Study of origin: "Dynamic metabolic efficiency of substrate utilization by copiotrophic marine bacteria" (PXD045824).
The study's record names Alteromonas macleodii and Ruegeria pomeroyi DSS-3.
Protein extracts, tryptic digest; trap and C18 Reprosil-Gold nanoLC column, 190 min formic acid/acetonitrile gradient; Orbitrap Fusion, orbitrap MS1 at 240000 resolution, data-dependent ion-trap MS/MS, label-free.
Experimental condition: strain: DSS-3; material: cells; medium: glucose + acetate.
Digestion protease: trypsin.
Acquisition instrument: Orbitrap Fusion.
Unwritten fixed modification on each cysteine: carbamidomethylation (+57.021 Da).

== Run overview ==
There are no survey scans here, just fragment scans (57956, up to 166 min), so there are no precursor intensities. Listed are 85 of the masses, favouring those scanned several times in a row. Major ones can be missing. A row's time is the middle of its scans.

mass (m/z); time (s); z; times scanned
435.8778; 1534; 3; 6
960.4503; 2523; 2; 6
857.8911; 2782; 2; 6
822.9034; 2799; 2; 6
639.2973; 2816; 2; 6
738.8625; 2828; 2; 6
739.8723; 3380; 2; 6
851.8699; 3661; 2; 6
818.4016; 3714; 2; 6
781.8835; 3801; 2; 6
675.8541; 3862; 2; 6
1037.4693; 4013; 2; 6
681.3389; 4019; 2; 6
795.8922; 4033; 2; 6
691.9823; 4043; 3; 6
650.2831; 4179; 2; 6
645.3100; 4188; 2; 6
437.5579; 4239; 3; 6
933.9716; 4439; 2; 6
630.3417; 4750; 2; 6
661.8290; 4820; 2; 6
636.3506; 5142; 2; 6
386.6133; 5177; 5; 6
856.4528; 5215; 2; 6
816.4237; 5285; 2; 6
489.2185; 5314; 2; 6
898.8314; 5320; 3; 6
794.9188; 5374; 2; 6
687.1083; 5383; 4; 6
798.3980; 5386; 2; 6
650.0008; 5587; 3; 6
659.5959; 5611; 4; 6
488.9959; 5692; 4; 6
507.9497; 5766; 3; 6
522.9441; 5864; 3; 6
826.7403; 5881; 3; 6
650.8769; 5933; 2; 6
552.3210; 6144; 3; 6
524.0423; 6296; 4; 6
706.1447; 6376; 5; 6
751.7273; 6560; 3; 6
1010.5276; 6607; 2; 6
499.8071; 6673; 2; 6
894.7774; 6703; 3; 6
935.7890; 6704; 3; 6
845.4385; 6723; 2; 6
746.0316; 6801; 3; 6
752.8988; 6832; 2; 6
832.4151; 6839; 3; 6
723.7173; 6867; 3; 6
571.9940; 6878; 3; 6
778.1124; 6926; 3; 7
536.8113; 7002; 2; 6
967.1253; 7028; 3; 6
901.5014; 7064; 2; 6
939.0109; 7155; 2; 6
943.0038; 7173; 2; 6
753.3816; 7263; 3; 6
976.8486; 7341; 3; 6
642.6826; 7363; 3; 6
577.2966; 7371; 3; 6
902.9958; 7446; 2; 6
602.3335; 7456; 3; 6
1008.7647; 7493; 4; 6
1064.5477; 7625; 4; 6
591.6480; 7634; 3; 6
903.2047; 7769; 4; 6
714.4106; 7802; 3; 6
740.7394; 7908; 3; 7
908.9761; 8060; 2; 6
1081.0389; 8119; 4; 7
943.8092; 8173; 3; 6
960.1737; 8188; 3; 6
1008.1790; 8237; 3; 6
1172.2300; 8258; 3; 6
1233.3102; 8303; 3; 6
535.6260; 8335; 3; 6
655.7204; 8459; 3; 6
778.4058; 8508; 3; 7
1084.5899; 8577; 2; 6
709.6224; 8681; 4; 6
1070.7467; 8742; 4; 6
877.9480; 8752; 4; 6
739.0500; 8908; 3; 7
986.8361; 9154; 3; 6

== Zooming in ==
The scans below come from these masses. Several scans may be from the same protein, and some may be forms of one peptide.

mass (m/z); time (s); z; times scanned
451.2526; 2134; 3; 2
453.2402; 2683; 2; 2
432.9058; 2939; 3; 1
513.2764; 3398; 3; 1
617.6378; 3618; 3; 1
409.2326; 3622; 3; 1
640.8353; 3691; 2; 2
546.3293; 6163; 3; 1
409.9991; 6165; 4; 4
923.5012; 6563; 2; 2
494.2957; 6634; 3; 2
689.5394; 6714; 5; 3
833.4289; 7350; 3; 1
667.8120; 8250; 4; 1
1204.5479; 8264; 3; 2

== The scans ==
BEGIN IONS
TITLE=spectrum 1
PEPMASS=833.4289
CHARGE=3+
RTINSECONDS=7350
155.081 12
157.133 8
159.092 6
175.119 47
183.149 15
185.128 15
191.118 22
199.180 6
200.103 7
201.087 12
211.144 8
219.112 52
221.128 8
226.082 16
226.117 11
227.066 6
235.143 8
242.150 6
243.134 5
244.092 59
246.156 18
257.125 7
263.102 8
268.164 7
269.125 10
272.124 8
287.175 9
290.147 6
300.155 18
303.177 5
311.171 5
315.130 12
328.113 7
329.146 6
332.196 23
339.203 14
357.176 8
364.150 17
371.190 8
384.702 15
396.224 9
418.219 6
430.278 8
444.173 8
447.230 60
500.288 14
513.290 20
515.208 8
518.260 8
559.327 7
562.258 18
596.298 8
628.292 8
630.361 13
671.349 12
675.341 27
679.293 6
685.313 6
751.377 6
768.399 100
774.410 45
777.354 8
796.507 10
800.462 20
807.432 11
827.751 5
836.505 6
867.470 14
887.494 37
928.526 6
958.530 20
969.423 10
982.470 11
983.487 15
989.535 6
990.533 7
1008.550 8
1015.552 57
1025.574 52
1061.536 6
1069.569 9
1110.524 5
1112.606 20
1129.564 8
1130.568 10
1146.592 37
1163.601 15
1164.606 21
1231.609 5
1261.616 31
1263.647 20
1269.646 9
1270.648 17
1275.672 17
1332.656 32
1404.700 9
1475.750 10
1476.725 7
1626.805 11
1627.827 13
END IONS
Fragment assignments:
| m/z | ion |
|---|---|
| 175.12 | y1 |
| 226.08 | b2-H2O |
| 227.07 | b2-NH3 |
| 242.15 | int ALG |
| 244.09 | b2 |
| 246.16 | y2 |
| 268.16 | int LGP |
| 272.12 | int AEA |
| 315.13 | b3 |
| 329.15 | int QAE |
| 339.20 | int PLQ |
| 364.15 | int AEY |
| 371.19 | int EALG |
| 396.22 | int GPLQ |
| 430.28 | y4 |
| 444.17 | b4 |
| 513.29 | y10(2+) |
| 515.21 | b5 |
| 628.29 | b6 |
| 630.36 | y6 |
| 685.31 | b7 |
| 800.46 | y8 |
| 827.75 | parent-NH3(3+) |
| 928.53 | y9 |
| 1008.55 | y10-NH3 |
| 1025.57 | y10 |
| 1112.61 | y11 |
| 1275.67 | y12 |
| 1404.70 | y13 |
| 1475.75 | y14 |
Proposed peptide: DQAEALGPLQAEYSPQGLAEAIAR
ID confidence: very likely, 90%
Runners-up: none
Source protein: Protease, putative (SPO0381, Q5LXH1)

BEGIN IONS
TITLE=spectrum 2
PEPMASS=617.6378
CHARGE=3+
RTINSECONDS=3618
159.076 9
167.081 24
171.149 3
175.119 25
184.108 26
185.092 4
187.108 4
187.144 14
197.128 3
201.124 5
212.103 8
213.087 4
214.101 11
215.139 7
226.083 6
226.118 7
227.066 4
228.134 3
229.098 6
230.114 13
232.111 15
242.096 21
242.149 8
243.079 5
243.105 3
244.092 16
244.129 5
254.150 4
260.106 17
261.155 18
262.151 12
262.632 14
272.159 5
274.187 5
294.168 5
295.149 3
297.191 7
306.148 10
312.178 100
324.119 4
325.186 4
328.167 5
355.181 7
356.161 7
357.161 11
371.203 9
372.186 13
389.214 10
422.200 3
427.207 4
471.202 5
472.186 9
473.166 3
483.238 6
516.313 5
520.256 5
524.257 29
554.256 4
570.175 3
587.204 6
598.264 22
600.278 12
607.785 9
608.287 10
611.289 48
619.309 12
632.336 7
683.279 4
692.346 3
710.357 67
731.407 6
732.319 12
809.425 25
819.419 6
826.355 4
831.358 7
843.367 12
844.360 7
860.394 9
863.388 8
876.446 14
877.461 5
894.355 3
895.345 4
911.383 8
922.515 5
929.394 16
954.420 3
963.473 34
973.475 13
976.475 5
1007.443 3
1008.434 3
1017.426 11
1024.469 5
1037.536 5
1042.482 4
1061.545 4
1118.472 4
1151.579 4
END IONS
Fragment assignments:
| m/z | ion |
|---|---|
| 175.12 | y1 |
| 212.10 | b3-H2O |
| 230.11 | b3 |
| 262.63 | y4(2+) |
| 294.17 | y2-H2O |
| 295.15 | y2-NH3 |
| 306.15 | y5(2+) |
| 312.18 | y2 |
| 325.19 | b4-H2O |
| 427.21 | y3 |
| 473.17 | int NEND |
| 524.26 | y4 |
| 554.26 | b6-NH3 |
| 611.29 | y5 |
| 692.35 | y6-H2O |
| 710.36 | y6 |
| 809.43 | y7 |
| 911.38 | b9-H2O |
| 922.52 | y8 |
| 929.39 | b9 |
| 1024.47 | b10-H2O |
| 1037.54 | y9 |
| 1042.48 | b10 |
| 1151.58 | y10 |
Proposed peptide: AGTLNNENDLVVSPDHR
ID confidence: near certain, 99%
Runners-up: none
Source protein: Hint domain-containing protein (SPO2693, Q5LQ03)
Further peaks fit a co-eluting peptide: ITGESGYFDSR [z=2] - b2 215.14, y2 262.15, b3 272.16, y7 831.36, y9 1017.43, y10 1118.47

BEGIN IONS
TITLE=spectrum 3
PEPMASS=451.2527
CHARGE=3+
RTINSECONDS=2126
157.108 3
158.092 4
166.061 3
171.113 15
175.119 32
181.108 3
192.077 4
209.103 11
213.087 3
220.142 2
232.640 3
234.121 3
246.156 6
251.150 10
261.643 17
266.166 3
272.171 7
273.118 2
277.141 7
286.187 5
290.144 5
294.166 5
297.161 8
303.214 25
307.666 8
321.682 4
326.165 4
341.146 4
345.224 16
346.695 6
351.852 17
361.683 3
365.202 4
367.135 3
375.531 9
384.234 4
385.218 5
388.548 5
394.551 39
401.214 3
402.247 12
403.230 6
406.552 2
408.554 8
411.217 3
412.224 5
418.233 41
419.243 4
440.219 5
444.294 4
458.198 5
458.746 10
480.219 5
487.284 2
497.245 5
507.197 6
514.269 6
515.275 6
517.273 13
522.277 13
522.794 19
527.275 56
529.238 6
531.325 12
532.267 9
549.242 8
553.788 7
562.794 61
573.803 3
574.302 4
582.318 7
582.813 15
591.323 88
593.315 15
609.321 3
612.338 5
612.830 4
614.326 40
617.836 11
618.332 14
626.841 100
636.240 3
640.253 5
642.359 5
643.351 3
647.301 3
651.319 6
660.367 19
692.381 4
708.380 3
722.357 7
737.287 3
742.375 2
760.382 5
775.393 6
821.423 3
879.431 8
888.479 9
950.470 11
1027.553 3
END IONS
Fragment assignments:
| m/z | ion |
|---|---|
| 171.11 | b2 |
| 181.11 | int AH-CO |
| 209.10 | int AH |
| 232.64 | b4(2+) |
| 266.17 | y4(2+) |
| 286.19 | y2-NH3 |
| 294.17 | int HR |
| 303.21 | y2 |
| 321.68 | y5-H2O(2+) |
| 346.70 | b6(2+) |
| 365.20 | int AHR |
| 385.22 | int RLD |
| 394.55 | y9(3+) |
| 401.21 | y3-NH3 |
| 411.22 | b7(2+) |
| 418.23 | y10(3+) |
| 522.28 | int HRLD |
| 522.79 | y8(2+) |
| 531.33 | y4 |
| 582.32 | y9-H2O(2+) |
| 582.81 | y9-NH3(2+) |
| 591.32 | y9(2+) |
| 617.84 | y10-H2O(2+) |
| 618.33 | y10-NH3(2+) |
| 626.84 | y10(2+) |
| 642.36 | y5-H2O |
| 660.37 | y5 |
| 692.38 | b6 |
| 775.39 | y6 |
| 821.42 | b7 |
| 888.48 | y7 |
| 1027.55 | y8-NH3 |
Proposed peptide: VAHRLDEIDRK
ID confidence: near certain, 99%
Runners-up: none
Source protein: Leucine-responsive regulatory protein, putative (SPO0904, Q5LUZ8)

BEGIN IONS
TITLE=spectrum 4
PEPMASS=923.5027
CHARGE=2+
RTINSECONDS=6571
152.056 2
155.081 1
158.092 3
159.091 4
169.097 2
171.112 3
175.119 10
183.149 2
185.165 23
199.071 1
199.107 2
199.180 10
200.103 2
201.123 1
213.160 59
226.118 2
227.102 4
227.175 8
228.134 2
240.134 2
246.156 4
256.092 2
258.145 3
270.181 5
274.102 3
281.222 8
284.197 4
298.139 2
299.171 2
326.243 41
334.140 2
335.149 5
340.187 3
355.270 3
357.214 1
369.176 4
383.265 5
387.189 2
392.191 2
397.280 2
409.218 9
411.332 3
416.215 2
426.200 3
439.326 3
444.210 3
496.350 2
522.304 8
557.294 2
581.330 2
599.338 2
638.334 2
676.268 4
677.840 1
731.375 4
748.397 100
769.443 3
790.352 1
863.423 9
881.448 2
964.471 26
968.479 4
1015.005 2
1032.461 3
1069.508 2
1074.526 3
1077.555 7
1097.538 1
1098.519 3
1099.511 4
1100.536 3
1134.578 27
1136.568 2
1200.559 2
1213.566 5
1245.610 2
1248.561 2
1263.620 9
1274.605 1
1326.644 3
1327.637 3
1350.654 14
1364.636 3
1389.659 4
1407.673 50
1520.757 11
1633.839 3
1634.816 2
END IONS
Fragment assignments:
| m/z | ion |
|---|---|
| 158.09 | y1-NH3 |
| 171.11 | int IG |
| 175.12 | y1 |
| 185.17 | a2 |
| 199.11 | int PE-CO |
| 199.18 | int LL-CO |
| 213.16 | b2 |
| 227.10 | int PE |
| 227.18 | int LL |
| 240.13 | int IGS-H2O |
| 246.16 | y2 |
| 256.09 | int GSE-H2O |
| 258.15 | int IGS |
| 274.10 | int GSE |
| 284.20 | int LIG |
| 326.24 | b3 |
| 340.19 | int PEI |
| 387.19 | int IGSE |
| 392.19 | y3-NH3 |
| 397.28 | int LLIG |
| 409.22 | y3 |
| 411.33 | a4 |
| 439.33 | b4 |
| 496.35 | b5 |
| 522.30 | y4 |
| 731.38 | y6-NH3 |
| 748.40 | y6 |
| 769.44 | b8 |
| 863.42 | y7 |
| 964.47 | y8 |
| 1077.56 | y9 |
| 1134.58 | y10 |
| 1245.61 | y11-H2O |
| 1263.62 | y11 |
| 1350.65 | y12 |
| 1389.66 | y13-H2O |
| 1407.67 | y13 |
| 1520.76 | y14 |
| 1633.84 | y15 |
Proposed peptide: VLLIGSEGITDPEIYAR
ID confidence: near certain, 99%
Runners-up: none
Source protein: Diaminopropionate ammonia-lyase (SPO2196, Q5LRD3)

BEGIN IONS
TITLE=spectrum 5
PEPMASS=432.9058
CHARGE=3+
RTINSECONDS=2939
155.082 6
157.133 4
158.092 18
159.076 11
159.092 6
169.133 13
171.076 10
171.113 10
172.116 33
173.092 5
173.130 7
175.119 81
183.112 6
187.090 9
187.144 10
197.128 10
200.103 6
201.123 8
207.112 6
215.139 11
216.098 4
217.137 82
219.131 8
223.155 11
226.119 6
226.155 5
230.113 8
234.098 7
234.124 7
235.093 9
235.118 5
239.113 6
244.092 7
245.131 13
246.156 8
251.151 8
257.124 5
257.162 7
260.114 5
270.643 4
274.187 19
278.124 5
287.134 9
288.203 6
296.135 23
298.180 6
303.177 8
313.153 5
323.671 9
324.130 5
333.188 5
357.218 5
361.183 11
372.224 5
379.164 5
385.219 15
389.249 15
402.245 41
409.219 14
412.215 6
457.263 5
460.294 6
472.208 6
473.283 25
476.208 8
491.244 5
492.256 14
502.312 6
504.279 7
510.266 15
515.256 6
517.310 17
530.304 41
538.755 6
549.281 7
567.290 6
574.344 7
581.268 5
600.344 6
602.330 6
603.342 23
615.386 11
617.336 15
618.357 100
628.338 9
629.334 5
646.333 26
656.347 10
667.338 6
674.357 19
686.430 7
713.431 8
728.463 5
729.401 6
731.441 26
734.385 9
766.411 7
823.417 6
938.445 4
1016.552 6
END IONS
Fragment assignments:
| m/z | ion |
|---|---|
| 158.09 | y1-NH3 |
| 159.08 | b2 |
| 175.12 | y1 |
| 257.12 | int GAQ |
| 257.16 | y2-NH3 |
| 274.19 | y2 |
| 278.12 | b3-H2O |
| 296.14 | b3 |
| 303.18 | b6-H2O(2+) |
| 385.22 | y3-NH3 |
| 402.25 | y3 |
| 409.22 | b4 |
| 473.28 | y4 |
| 492.26 | b5-H2O |
| 510.27 | b5 |
| 530.30 | y5 |
| 617.34 | y6 |
| 656.35 | y7-H2O |
| 674.36 | y7 |
Proposed peptide: GTHITLGSGAQVR
ID confidence: near certain, 99%
Runners-up: none
Source protein: Hint domain-containing protein (SPO2693, Q5LQ03)
Further peaks fit a co-eluting peptide: GASAADGYWNKR [z=3] - b3 216.10, b4 287.13, y6 823.42, y7 938.45

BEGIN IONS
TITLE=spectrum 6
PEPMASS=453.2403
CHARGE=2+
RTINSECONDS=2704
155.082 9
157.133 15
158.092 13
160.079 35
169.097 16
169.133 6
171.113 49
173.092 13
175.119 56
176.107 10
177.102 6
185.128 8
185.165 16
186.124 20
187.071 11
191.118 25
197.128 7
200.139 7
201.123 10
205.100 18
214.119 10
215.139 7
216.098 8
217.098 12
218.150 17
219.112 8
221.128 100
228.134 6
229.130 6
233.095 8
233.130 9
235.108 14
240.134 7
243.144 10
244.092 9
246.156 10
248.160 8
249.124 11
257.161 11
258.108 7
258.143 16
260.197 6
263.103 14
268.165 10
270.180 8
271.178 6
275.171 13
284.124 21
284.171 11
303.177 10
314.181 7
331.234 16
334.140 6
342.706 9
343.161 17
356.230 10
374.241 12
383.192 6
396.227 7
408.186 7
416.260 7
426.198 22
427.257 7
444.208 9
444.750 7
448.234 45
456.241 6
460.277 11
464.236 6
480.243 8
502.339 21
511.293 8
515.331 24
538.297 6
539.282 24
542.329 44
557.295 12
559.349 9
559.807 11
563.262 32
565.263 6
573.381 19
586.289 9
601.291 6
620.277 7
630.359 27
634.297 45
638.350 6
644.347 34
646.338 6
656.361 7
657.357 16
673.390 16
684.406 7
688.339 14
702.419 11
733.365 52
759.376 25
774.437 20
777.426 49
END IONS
Fragment assignments:
| m/z | ion |
|---|---|
| 200.14 | y2-H2O |
| 201.12 | y2-NH3 |
| 205.10 | a2 |
| 218.15 | y2 |
| 233.10 | b2 |
| 331.23 | y3 |
| 460.28 | y4 |
| 559.35 | y5 |
| 656.36 | y6-NH3 |
| 673.39 | y6 |
| 688.34 | b6 |
| 759.38 | b7 |
| 774.44 | y7 |
Proposed peptide: MTNVELAK
ID confidence: very likely, 90%
Runners-up: none
Source protein: Leucine-responsive regulatory protein, putative (SPO0904, Q5LUZ8)
Further peaks fit a co-eluting peptide: AVVADAMAR [z=2] - b2 171.11, y1 175.12, y2 246.16, b3 270.18, y4 448.23, y5 563.26, y6 634.30, y7 733.37

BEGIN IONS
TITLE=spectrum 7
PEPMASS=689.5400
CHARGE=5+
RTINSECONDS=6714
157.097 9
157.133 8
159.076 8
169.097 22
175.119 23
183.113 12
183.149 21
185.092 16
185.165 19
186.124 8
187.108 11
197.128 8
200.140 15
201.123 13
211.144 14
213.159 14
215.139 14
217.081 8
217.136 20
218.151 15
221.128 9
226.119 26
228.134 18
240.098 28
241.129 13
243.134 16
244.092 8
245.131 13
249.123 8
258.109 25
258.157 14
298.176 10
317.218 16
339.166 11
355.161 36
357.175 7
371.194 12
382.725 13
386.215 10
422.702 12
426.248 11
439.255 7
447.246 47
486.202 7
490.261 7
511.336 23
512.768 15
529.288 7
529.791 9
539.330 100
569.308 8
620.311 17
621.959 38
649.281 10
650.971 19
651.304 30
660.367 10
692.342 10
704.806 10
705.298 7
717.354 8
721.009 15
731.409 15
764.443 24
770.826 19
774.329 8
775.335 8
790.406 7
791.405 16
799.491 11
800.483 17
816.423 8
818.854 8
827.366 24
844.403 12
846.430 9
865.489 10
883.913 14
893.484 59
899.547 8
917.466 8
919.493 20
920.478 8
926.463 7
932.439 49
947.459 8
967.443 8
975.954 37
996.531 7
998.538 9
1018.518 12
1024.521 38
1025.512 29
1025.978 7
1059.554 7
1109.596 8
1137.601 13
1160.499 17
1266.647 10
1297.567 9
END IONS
Fragment assignments:
| m/z | ion |
|---|---|
| 157.10 | int SP-CO |
| 169.10 | int PA |
| 183.15 | int LP-CO |
| 185.09 | int SP |
| 187.11 | int VS |
| 200.14 | y2-H2O |
| 201.12 | y2-NH3 |
| 211.14 | int LP |
| 215.14 | int LE-CO |
| 217.14 | int ML-CO |
| 218.15 | y2 |
| 226.12 | int PQ |
| 228.13 | int QV |
| 240.10 | int QE-H2O |
| 241.13 | b2-NH3 |
| 243.13 | int LE |
| 244.09 | int DQ |
| 245.13 | int ML |
| 258.11 | int QE |
| 258.16 | b2 |
| 298.18 | int SPL |
| 317.22 | y3 |
| 339.17 | int EQV-H2O |
| 355.16 | int PQE |
| 357.18 | int EQV |
| 371.19 | int LEQ |
| 382.73 | b7(2+) |
| 422.70 | y8(2+) |
| 426.25 | b4 |
| 439.26 | int PLLD |
| 447.25 | b8(2+) |
| 486.20 | int PQEM |
| 511.34 | a5 |
| 512.77 | b9(2+) |
| 539.33 | b5 |
| 569.31 | b10(2+) |
| 620.31 | y6 |
| 621.96 | y18(3+) |
| 649.28 | y13(2+) |
| 650.97 | y19(3+) |
| 651.30 | y19(3+)+i |
| 704.81 | y14-NH3(2+) |
| 764.44 | b7 |
| 770.83 | y15(2+) |
| 818.85 | y16-NH3(2+) |
| 827.37 | y16(2+) |
| 844.40 | y8 |
| 865.49 | a8 |
| 883.91 | y17(2+) |
| 893.48 | b8 |
| 932.44 | y18(2+) |
| 967.44 | y19-NH3(2+) |
| 975.95 | y19(2+) |
| 996.53 | a9 |
| 1024.52 | b9 |
| 1137.60 | b10 |
| 1160.50 | y12 |
| 1266.65 | b11 |
| 1297.57 | y13 |
Proposed peptide: TRPALPQEMLEQVSPLLDQHGSGDSHGMDVAK
ID confidence: near certain, 99%
Runners-up: none
Source protein: Hint domain-containing protein (SPO2693, Q5LQ03)

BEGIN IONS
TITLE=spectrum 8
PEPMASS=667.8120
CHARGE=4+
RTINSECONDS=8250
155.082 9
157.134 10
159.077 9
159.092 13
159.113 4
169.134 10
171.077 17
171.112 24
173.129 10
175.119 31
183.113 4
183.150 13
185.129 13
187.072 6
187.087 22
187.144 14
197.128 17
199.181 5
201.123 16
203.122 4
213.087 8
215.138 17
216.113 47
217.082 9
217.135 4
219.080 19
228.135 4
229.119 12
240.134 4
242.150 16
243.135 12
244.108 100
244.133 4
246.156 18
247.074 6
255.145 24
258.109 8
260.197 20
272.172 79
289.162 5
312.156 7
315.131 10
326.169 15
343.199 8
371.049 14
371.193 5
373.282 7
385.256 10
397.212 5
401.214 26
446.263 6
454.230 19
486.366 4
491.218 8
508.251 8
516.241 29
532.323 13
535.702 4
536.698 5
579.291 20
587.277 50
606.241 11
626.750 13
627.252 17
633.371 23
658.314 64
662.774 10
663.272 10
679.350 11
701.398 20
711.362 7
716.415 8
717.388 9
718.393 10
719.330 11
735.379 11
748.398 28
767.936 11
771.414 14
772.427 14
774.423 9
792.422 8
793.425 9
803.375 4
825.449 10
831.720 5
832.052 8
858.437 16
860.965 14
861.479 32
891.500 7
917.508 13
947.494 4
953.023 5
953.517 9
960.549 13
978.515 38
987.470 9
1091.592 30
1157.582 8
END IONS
Fragment assignments: nothing assigned
Proposed peptide: no confident match
Part of the spectrum fits: DMPVEQPAGLVLDTFLPR [z=3] - y1 175.12, b2 247.07, y2 272.17, y3 385.26, y4 532.32, y5 633.37, y6 748.40, y7 861.48, y8 960.55

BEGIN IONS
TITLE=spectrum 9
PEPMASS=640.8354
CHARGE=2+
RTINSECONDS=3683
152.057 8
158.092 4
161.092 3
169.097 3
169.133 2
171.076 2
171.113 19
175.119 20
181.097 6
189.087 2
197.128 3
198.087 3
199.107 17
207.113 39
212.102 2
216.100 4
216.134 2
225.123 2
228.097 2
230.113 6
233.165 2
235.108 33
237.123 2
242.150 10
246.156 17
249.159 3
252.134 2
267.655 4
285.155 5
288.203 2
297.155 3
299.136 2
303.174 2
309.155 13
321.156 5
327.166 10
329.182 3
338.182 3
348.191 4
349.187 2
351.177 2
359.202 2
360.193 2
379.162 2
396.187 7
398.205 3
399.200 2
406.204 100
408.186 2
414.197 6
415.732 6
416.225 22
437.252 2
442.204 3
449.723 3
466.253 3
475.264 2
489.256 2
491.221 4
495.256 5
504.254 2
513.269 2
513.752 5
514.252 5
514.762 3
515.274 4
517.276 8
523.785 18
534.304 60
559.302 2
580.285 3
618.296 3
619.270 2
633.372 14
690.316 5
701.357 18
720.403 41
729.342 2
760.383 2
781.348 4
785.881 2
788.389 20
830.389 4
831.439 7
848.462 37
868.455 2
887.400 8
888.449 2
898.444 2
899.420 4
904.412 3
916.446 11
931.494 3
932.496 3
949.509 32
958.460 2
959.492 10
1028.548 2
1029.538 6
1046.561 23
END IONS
Fragment assignments:
| m/z | ion |
|---|---|
| 158.09 | y1-NH3 |
| 169.10 | int AP |
| 169.13 | int VP-CO |
| 171.11 | int PT-CO |
| 175.12 | y1 |
| 181.10 | int PT-H2O |
| 197.13 | int VP |
| 198.09 | int QS-H2O |
| 199.11 | int PT |
| 207.11 | a2 |
| 212.10 | int TQ-H2O |
| 216.10 | int QS |
| 230.11 | int TQ |
| 235.11 | b2 |
| 309.16 | int PTQ-H2O |
| 321.16 | y2-NH3 |
| 327.17 | int PTQ |
| 338.18 | y2 |
| 360.19 | int PVY |
| 398.21 | int APTQ |
| 414.20 | int PTQS |
| 415.73 | y7-H2O(2+) |
| 416.23 | y7-NH3(2+) |
| 437.25 | y3 |
| 466.25 | y8-H2O(2+) |
| 475.26 | y8(2+) |
| 513.27 | int PTQSV |
| 515.27 | y9-NH3(2+) |
| 517.28 | y4-NH3 |
| 523.79 | y9(2+) |
| 534.30 | y4 |
| 559.30 | y10(2+) |
| 633.37 | y5 |
| 720.40 | y6 |
| 831.44 | y7-NH3 |
| 848.46 | y7 |
| 931.49 | y8-H2O |
| 949.51 | y8 |
| 1028.55 | y9-H2O |
| 1029.54 | y9-NH3 |
| 1046.56 | y9 |
Proposed peptide: YAPTQSVPVYR
ID confidence: near certain, 99%
Runners-up: none
Source protein: Hint domain-containing protein (SPO2693, Q5LQ03)

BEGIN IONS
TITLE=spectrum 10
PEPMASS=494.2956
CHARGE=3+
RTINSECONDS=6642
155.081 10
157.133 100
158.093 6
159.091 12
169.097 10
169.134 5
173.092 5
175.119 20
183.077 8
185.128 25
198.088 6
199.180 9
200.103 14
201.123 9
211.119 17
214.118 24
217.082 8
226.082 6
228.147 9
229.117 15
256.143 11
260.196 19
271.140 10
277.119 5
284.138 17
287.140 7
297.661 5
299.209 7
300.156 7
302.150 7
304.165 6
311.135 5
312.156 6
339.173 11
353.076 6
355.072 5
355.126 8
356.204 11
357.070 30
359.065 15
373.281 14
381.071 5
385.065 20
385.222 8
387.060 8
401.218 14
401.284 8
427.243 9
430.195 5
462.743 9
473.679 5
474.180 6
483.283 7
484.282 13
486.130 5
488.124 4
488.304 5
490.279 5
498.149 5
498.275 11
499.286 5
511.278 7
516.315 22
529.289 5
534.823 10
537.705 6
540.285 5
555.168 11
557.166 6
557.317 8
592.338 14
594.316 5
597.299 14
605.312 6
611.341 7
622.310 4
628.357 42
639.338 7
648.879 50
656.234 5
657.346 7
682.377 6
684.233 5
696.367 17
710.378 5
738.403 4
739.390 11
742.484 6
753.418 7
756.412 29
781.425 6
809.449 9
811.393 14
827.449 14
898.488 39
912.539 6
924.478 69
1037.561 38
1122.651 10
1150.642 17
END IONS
Fragment assignments:
| m/z | ion |
|---|---|
| 157.13 | a2 |
| 185.13 | b2 |
| 260.20 | y2 |
| 312.16 | int PDV |
| 373.28 | y3 |
| 385.22 | int LDR |
| 488.30 | y4 |
| 534.82 | y9(2+) |
| 592.34 | y10(2+) |
| 611.34 | b11(2+) |
| 648.88 | y11(2+) |
| 781.43 | b7 |
| 912.54 | y8 |
Proposed peptide: ALLDRPDVIDLLK
ID confidence: near certain, 99%
Runners-up: none
Source protein: Hint domain-containing protein (SPO2693, Q5LQ03)

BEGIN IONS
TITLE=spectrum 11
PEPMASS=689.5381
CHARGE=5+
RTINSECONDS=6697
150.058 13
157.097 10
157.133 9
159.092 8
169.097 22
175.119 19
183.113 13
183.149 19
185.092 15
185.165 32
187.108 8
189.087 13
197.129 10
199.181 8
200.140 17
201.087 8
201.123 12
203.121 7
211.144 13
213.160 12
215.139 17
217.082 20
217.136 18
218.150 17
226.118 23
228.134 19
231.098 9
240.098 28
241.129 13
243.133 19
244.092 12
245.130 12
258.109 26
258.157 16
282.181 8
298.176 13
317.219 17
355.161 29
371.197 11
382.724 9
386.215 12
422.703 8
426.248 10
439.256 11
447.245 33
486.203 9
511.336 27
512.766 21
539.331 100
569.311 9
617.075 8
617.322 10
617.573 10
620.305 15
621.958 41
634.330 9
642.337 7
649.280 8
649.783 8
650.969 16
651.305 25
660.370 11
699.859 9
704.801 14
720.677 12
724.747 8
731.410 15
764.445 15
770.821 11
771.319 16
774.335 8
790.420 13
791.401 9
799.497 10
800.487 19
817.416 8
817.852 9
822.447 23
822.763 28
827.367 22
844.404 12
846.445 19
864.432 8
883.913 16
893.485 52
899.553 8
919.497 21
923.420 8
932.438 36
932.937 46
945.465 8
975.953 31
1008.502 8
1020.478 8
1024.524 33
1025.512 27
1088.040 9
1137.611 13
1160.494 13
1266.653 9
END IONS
Same precursor as scan 7 and at about the same time. Shared peaks include scan 7's y13(2+), y15(2+), y16(2+), y17(2+), y18(2+), y18(3+), y19(2+) and y19(3+).
Fragment assignments:
| m/z | ion |
|---|---|
| 200.14 | y2-H2O |
| 201.12 | y2-NH3 |
| 218.15 | y2 |
| 241.13 | b2-NH3 |
| 258.16 | b2 |
| 282.18 | int PAL |
| 298.18 | int SPL |
| 317.22 | y3 |
| 355.16 | int PQE |
| 382.72 | b7(2+) |
| 422.70 | y8(2+) |
| 426.25 | b4 |
| 439.26 | int PLLD |
| 447.25 | b8(2+) |
| 486.20 | int PQEM |
| 511.34 | a5 |
| 512.77 | b9(2+) |
| 539.33 | b5 |
| 569.31 | b10(2+) |
| 620.31 | y6 |
| 621.96 | y18(3+) |
| 649.28 | y13(2+) |
| 649.78 | y13(2+)+i |
| 650.97 | y19(3+) |
| 651.31 | y19(3+)+i |
| 704.80 | y14-NH3(2+) |
| 764.45 | b7 |
| 770.82 | y15(2+) |
| 771.32 | y15(2+)+i |
| 827.37 | y16(2+) |
| 844.40 | y8 |
| 883.91 | y17(2+) |
| 893.49 | b8 |
| 932.44 | y18(2+) |
| 932.94 | y18(2+)+i |
| 975.95 | y19(2+) |
| 1024.52 | b9 |
| 1137.61 | b10 |
| 1160.49 | y12 |
| 1266.65 | b11 |
Proposed peptide: TRPALPQEMLEQVSPLLDQHGSGDSHGMDVAK
ID confidence: near certain, 99%
Runners-up: none
Source protein: Hint domain-containing protein (SPO2693, Q5LQ03)

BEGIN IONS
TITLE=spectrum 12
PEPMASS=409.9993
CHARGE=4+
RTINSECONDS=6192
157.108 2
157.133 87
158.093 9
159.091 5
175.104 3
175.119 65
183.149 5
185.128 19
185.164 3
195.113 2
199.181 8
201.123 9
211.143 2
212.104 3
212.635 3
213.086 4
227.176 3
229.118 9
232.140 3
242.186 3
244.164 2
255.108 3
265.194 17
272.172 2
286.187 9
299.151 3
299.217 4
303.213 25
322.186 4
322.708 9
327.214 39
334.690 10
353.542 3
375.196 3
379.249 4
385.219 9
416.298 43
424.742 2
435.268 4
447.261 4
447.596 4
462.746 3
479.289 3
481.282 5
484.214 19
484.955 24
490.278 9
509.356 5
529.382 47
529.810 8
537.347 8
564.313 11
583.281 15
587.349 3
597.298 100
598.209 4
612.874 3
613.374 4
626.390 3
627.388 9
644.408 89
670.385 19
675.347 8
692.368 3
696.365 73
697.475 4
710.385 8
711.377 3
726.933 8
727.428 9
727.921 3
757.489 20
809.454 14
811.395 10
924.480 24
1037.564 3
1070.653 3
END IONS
Against scan 10, this peptide measures about 156.10 Da heavier. Recurring here: that scan's b2. Shifted by that mass, divided by the ion's charge: scan 10's y2 to 416.30 (y3 here), y3 to 529.38 (y4 here), y4 to 644.41 (y5 here), y9(2+) to 612.87 (y10(2+) here), y10(2+) to 670.39 (y11(2+) here).
Fragment assignments:
| m/z | ion |
|---|---|
| 157.11 | y1-H2O |
| 157.13 | a2 |
| 158.09 | y1-NH3 |
| 175.12 | y1 |
| 185.13 | b2 |
| 199.18 | int LL-CO |
| 201.12 | int LD-CO |
| 213.09 | int PD |
| 227.18 | int LL |
| 229.12 | int LD |
| 242.19 | int LK |
| 265.19 | y4(2+) |
| 303.21 | y2 |
| 322.71 | y5(2+) |
| 379.25 | y6(2+) |
| 385.22 | int LDR |
| 416.30 | y3 |
| 447.26 | y11(3+) |
| 447.60 | y11(3+)+i |
| 484.21 | int DRPD |
| 484.96 | y12(3+) |
| 529.38 | y4 |
| 612.87 | y10(2+) |
| 613.37 | y10(2+)+i |
| 627.39 | y5-NH3 |
| 644.41 | y5 |
| 670.39 | y11(2+) |
| 726.93 | y12(2+) |
| 727.43 | y12(2+)+i |
| 757.49 | y6 |
Proposed peptide: ALLDRPDVIDLLKR
ID confidence: near certain, 99%
Runners-up: none
Source protein: Hint domain-containing protein (SPO2693, Q5LQ03)

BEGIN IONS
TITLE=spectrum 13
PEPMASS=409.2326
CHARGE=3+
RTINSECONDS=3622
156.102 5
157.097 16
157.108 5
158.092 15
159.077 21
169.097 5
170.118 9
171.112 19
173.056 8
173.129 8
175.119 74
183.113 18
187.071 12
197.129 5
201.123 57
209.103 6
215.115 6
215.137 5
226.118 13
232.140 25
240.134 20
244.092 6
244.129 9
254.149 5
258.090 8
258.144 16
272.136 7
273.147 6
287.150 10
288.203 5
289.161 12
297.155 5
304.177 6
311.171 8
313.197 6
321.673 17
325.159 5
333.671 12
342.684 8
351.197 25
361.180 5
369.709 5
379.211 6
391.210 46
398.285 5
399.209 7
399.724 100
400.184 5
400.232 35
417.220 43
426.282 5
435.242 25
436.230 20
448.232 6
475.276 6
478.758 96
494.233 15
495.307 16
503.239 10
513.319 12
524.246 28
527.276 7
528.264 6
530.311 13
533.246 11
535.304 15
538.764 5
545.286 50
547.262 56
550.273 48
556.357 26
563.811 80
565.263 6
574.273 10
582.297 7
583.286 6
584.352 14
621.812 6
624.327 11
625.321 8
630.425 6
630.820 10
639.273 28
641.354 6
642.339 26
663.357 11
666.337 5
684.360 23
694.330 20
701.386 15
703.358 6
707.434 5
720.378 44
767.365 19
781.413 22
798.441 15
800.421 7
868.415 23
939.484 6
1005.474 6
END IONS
Fragment assignments:
| m/z | ion |
|---|---|
| 157.10 | b2 |
| 157.11 | y1-H2O |
| 158.09 | y1-NH3 |
| 175.12 | y1 |
| 240.13 | int GIS-H2O |
| 258.14 | int GIS |
| 342.68 | y5-NH3(2+) |
| 351.20 | y5(2+) |
| 391.21 | y6-NH3(2+) |
| 399.72 | y6(2+) |
| 435.24 | y7(2+) |
| 478.76 | y8(2+) |
| 527.28 | int PCLR |
| 535.30 | y9(2+) |
| 563.81 | y10(2+) |
| 624.33 | int PPCLR |
| 684.36 | y5-NH3 |
| 701.39 | y5 |
| 781.41 | y6-NH3 |
| 798.44 | y6 |
| 939.48 | y8-NH3 |
Proposed peptide: VGISAPPCLRR
ID confidence: near certain, 98%
Runners-up: none
Source protein: Leucine-responsive regulatory protein, putative (SPO0904, Q5LUZ8)
Further peaks fit a co-eluting peptide: ADLGDADKIAAHTKDYEGR [z=5] - b2 187.07, y2 232.14, y3 361.18, y4 524.25, y5 639.27, y6 767.37, y7 868.42, y8 1005.47

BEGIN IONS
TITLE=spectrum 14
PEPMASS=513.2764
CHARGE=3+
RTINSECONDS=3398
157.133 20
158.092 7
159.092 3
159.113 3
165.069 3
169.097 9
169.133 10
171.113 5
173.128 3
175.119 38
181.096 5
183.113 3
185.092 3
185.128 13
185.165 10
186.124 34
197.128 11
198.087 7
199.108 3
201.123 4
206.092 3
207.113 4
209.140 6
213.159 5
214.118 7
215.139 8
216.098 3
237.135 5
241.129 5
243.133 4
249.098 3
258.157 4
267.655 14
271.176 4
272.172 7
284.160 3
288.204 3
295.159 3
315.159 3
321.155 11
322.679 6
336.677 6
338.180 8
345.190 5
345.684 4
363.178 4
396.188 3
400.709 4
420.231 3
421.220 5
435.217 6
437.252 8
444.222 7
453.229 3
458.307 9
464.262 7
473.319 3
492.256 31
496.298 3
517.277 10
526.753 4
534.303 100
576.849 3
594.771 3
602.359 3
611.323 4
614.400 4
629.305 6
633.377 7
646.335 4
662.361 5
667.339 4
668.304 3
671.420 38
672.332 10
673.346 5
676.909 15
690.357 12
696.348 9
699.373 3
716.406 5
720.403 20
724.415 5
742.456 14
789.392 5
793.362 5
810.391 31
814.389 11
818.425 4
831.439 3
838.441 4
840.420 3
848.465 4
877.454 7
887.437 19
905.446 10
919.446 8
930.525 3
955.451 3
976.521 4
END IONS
Compared with scan 9, this peptide measures about 257.15 Da heavier. Shared peaks include scan 9's y1, y2, y3, y4, y5, y6 and y7. Shifted by that mass: scan 9's b2 to 492.26 (b4 here).
Fragment assignments:
| m/z | ion |
|---|---|
| 158.09 | y1-NH3 |
| 169.10 | int AP |
| 169.13 | int VP-CO |
| 171.11 | int PT-CO |
| 175.12 | y1 |
| 181.10 | int PT-H2O |
| 197.13 | int VP |
| 198.09 | int QS-H2O |
| 199.11 | int PT |
| 216.10 | int QS |
| 241.13 | b2-NH3 |
| 258.16 | b2 |
| 267.66 | y4(2+) |
| 284.16 | int SVP |
| 295.16 | b5(2+) |
| 321.16 | y2-NH3 |
| 336.68 | b6-H2O(2+) |
| 338.18 | y2 |
| 345.68 | b6(2+) |
| 400.71 | b7-H2O(2+) |
| 420.23 | y3-NH3 |
| 421.22 | b3 |
| 437.25 | y3 |
| 444.22 | b8-H2O(2+) |
| 453.23 | b8(2+) |
| 464.26 | a4 |
| 492.26 | b4 |
| 517.28 | y4-NH3 |
| 534.30 | y4 |
| 633.38 | y5 |
| 662.36 | a6 |
| 673.35 | b12-H2O(2+) |
| 690.36 | b6 |
| 720.40 | y6 |
| 818.43 | b7 |
| 831.44 | y7-NH3 |
| 848.47 | y7 |
| 877.45 | a8 |
| 887.44 | b8-H2O |
| 905.45 | b8 |
Proposed peptide: TRYAPTQSVPVYR
ID confidence: near certain, 99%
Runners-up: none
Source protein: Hint domain-containing protein (SPO2693, Q5LQ03)

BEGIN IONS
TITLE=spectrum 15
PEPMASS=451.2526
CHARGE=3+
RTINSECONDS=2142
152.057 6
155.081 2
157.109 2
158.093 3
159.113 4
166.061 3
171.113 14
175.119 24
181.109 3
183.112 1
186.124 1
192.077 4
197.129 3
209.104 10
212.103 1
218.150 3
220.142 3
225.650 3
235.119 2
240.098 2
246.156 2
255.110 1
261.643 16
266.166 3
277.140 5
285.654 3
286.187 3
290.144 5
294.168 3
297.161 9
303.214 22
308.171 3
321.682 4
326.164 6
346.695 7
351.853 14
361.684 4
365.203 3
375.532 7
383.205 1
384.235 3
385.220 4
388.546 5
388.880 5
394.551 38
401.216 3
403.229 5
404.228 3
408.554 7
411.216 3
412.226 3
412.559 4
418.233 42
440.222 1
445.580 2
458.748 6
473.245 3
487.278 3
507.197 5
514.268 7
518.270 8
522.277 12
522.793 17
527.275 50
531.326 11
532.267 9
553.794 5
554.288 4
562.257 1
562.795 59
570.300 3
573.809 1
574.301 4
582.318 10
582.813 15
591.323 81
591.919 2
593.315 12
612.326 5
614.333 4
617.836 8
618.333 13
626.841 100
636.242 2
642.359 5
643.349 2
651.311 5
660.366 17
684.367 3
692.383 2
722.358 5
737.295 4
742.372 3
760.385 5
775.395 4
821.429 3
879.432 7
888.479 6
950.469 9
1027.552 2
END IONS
Same precursor as scan 3 and at about the same time. Recurring here: that scan's y5, y6, y7, y8(2+), y9(2+), y9(3+), y10(2+) and y10(3+).
Fragment assignments:
| m/z | ion |
|---|---|
| 171.11 | b2 |
| 181.11 | int AH-CO |
| 209.10 | int AH |
| 266.17 | y4(2+) |
| 286.19 | y2-NH3 |
| 294.17 | int HR |
| 303.21 | y2 |
| 308.17 | b3 |
| 321.68 | y5-H2O(2+) |
| 346.70 | b6(2+) |
| 365.20 | int AHR |
| 385.22 | int RLD |
| 394.55 | y9(3+) |
| 401.22 | y3-NH3 |
| 411.22 | b7(2+) |
| 418.23 | y10(3+) |
| 445.58 | parent-NH3(3+) |
| 522.28 | int HRLD |
| 522.79 | y8(2+) |
| 531.33 | y4 |
| 582.32 | y9-H2O(2+) |
| 582.81 | y9-NH3(2+) |
| 591.32 | y9(2+) |
| 617.84 | y10-H2O(2+) |
| 618.33 | y10-NH3(2+) |
| 626.84 | y10(2+) |
| 642.36 | y5-H2O |
| 660.37 | y5 |
| 692.38 | b6 |
| 775.40 | y6 |
| 821.43 | b7 |
| 888.48 | y7 |
| 1027.55 | y8-NH3 |
Proposed peptide: VAHRLDEIDRK
ID confidence: near certain, 99%
Runners-up: none
Source protein: Leucine-responsive regulatory protein, putative (SPO0904, Q5LUZ8)

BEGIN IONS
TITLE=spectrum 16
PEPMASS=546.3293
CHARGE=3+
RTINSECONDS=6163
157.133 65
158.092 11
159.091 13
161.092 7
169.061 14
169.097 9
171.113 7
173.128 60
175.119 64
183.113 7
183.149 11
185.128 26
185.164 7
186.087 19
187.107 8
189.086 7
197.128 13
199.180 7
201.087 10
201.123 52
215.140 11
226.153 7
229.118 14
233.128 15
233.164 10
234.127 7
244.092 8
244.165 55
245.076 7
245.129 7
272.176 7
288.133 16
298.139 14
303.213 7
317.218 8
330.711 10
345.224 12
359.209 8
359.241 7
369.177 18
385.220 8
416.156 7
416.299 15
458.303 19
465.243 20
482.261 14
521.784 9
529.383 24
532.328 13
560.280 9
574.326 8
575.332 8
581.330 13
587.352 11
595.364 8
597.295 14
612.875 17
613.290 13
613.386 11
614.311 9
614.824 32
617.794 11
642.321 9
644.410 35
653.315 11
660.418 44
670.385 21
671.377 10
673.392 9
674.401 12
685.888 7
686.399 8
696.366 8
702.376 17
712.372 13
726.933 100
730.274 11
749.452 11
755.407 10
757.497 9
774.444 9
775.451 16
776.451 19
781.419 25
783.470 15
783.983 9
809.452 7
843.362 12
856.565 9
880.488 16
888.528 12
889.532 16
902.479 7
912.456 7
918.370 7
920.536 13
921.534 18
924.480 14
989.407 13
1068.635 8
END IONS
Same neutral mass as scan 12, at another charge and at about the same time. Shared peaks include that scan's y2, y3, y4, y5, y6, y10(2+), y11(2+) and y12(2+).
Fragment assignments:
| m/z | ion |
|---|---|
| 157.13 | a2 |
| 158.09 | y1-NH3 |
| 175.12 | y1 |
| 185.13 | b2 |
| 303.21 | y2 |
| 385.22 | int LDR |
| 416.30 | y3 |
| 529.38 | y4 |
| 612.88 | y10(2+) |
| 644.41 | y5 |
| 670.39 | y11(2+) |
| 726.93 | y12(2+) |
| 757.50 | y6 |
| 781.42 | b7 |
| 783.47 | y13(2+) |
| 856.57 | y7 |
| 880.49 | b8 |
| 1068.64 | y9 |
Proposed peptide: ALLDRPDVIDLLKR
ID confidence: near certain, 99%
Runners-up: none
Source protein: Hint domain-containing protein (SPO2693, Q5LQ03)

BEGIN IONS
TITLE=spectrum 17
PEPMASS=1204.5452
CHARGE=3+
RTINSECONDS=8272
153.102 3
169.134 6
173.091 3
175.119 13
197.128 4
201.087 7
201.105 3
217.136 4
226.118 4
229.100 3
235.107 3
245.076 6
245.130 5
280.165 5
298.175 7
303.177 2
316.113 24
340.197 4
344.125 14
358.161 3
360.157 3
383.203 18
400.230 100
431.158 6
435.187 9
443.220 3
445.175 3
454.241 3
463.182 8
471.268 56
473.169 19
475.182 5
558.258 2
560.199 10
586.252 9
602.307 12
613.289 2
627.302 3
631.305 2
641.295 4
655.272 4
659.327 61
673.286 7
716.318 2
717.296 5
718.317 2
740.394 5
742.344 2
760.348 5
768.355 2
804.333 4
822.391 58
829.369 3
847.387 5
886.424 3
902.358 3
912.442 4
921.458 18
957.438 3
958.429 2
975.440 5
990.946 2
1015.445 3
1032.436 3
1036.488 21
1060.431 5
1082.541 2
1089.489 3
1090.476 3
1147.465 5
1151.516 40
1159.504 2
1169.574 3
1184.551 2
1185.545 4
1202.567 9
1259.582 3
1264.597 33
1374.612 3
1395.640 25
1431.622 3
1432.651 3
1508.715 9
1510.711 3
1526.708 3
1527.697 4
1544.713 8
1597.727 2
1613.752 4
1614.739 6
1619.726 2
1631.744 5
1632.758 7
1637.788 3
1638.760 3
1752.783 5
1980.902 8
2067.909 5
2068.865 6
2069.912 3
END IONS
Fragment assignments:
| m/z | ion |
|---|---|
| 169.13 | int PV-CO |
| 173.09 | a2 |
| 175.12 | y1 |
| 197.13 | int PV |
| 201.09 | b2 |
| 201.11 | int PM-CO |
| 226.12 | int APG |
| 229.10 | int PM |
| 245.08 | int ED |
| 245.13 | int FP |
| 280.17 | int PVT-H2O |
| 298.18 | int PVT |
| 303.18 | y3 |
| 316.11 | b3 |
| 344.13 | int PMD |
| 358.16 | int DEL |
| 360.16 | int DFP |
| 383.20 | y4-NH3 |
| 400.23 | y4 |
| 431.16 | int SPMD |
| 435.19 | a4 |
| 445.18 | b4-H2O |
| 454.24 | y5-NH3 |
| 463.18 | b4 |
| 471.27 | y5 |
| 473.17 | int PMDE |
| 475.18 | int MLDD |
| 586.25 | int PMDEL |
| 602.31 | y6 |
| 641.30 | b6-H2O |
| 659.33 | y7 |
| 717.30 | int PMDELM |
| 742.34 | b7-H2O |
| 760.35 | b7 |
| 822.39 | y8 |
| 829.37 | b8-H2O |
| 847.39 | b8 |
| 921.46 | y9 |
| 957.44 | b10-H2O |
| 975.44 | b10 |
| 990.95 | y18(2+) |
| 1036.49 | y10 |
| 1089.49 | b11 |
| 1151.52 | y11 |
| 1184.55 | b12-H2O |
| 1185.55 | b12-NH3 |
| 1202.57 | b12 |
| 1259.58 | b13 |
| 1264.60 | y12 |
| 1374.61 | b14 |
| 1395.64 | y13 |
| 1431.62 | b15 |
| 1508.72 | y14 |
| 1526.71 | y30(2+) |
| 1527.70 | b16-NH3 |
| 1544.71 | b16 |
| 1613.75 | b17-H2O |
| 1614.74 | b17-NH3 |
| 1631.74 | b17 |
| 1632.76 | b17+i |
| 1752.78 | y16 |
| 1980.90 | y18 |
| 2067.91 | y19 |
Proposed peptide: AEDFPVTSGANLGDGISPMDELMLDDVYGMAPGAR
ID confidence: near certain, 99%
Runners-up: none
Source protein: Hint domain-containing protein (SPO2693, Q5LQ03)

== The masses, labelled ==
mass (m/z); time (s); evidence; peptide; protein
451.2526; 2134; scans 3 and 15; VAHRLDEIDRK; Leucine-responsive regulatory protein, putative (Q5LUZ8)
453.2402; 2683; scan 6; MTNVELAK; Leucine-responsive regulatory protein, putative (Q5LUZ8)
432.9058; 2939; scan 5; GTHITLGSGAQVR; Hint domain-containing protein (Q5LQ03)
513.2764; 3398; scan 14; TRYAPTQSVPVYR; Hint domain-containing protein (Q5LQ03)
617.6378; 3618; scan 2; AGTLNNENDLVVSPDHR; Hint domain-containing protein (Q5LQ03)
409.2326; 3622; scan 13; VGISAPPCLRR; Leucine-responsive regulatory protein, putative (Q5LUZ8)
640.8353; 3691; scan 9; YAPTQSVPVYR; Hint domain-containing protein (Q5LQ03)
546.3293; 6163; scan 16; ALLDRPDVIDLLKR; Hint domain-containing protein (Q5LQ03)
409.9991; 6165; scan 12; ALLDRPDVIDLLKR; Hint domain-containing protein (Q5LQ03)
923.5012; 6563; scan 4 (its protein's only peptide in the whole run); VLLIGSEGITDPEIYAR; Diaminopropionate ammonia-lyase (Q5LRD3) (rests on one peptide)
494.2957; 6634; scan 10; ALLDRPDVIDLLK; Hint domain-containing protein (Q5LQ03)
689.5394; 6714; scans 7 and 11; TRPALPQEMLEQVSPLLDQHGSGDSHGMDVAK; Hint domain-containing protein (Q5LQ03)
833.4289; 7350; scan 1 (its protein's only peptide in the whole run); DQAEALGPLQAEYSPQGLAEAIAR; Protease, putative (Q5LXH1) (rests on one peptide)
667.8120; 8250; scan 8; unknown; -
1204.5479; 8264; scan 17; AEDFPVTSGANLGDGISPMDELMLDDVYGMAPGAR; Hint domain-containing protein (Q5LQ03)

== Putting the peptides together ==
- Scans 2, 5, 7, 9, 10, 11, 12, 14, 16 and 17: 8 peptides of Hint domain-containing protein (SPO2693, Q5LQ03). These scans cover residues 2-49, 150-162, 203-219 and 286-331 of its 336 residues.
- Scans 3, 6, 13 and 15: 3 peptides of Leucine-responsive regulatory protein, putative (SPO0904, Q5LUZ8). These scans cover residues 2-12, 23-30 and 32-42 of its 166 residues.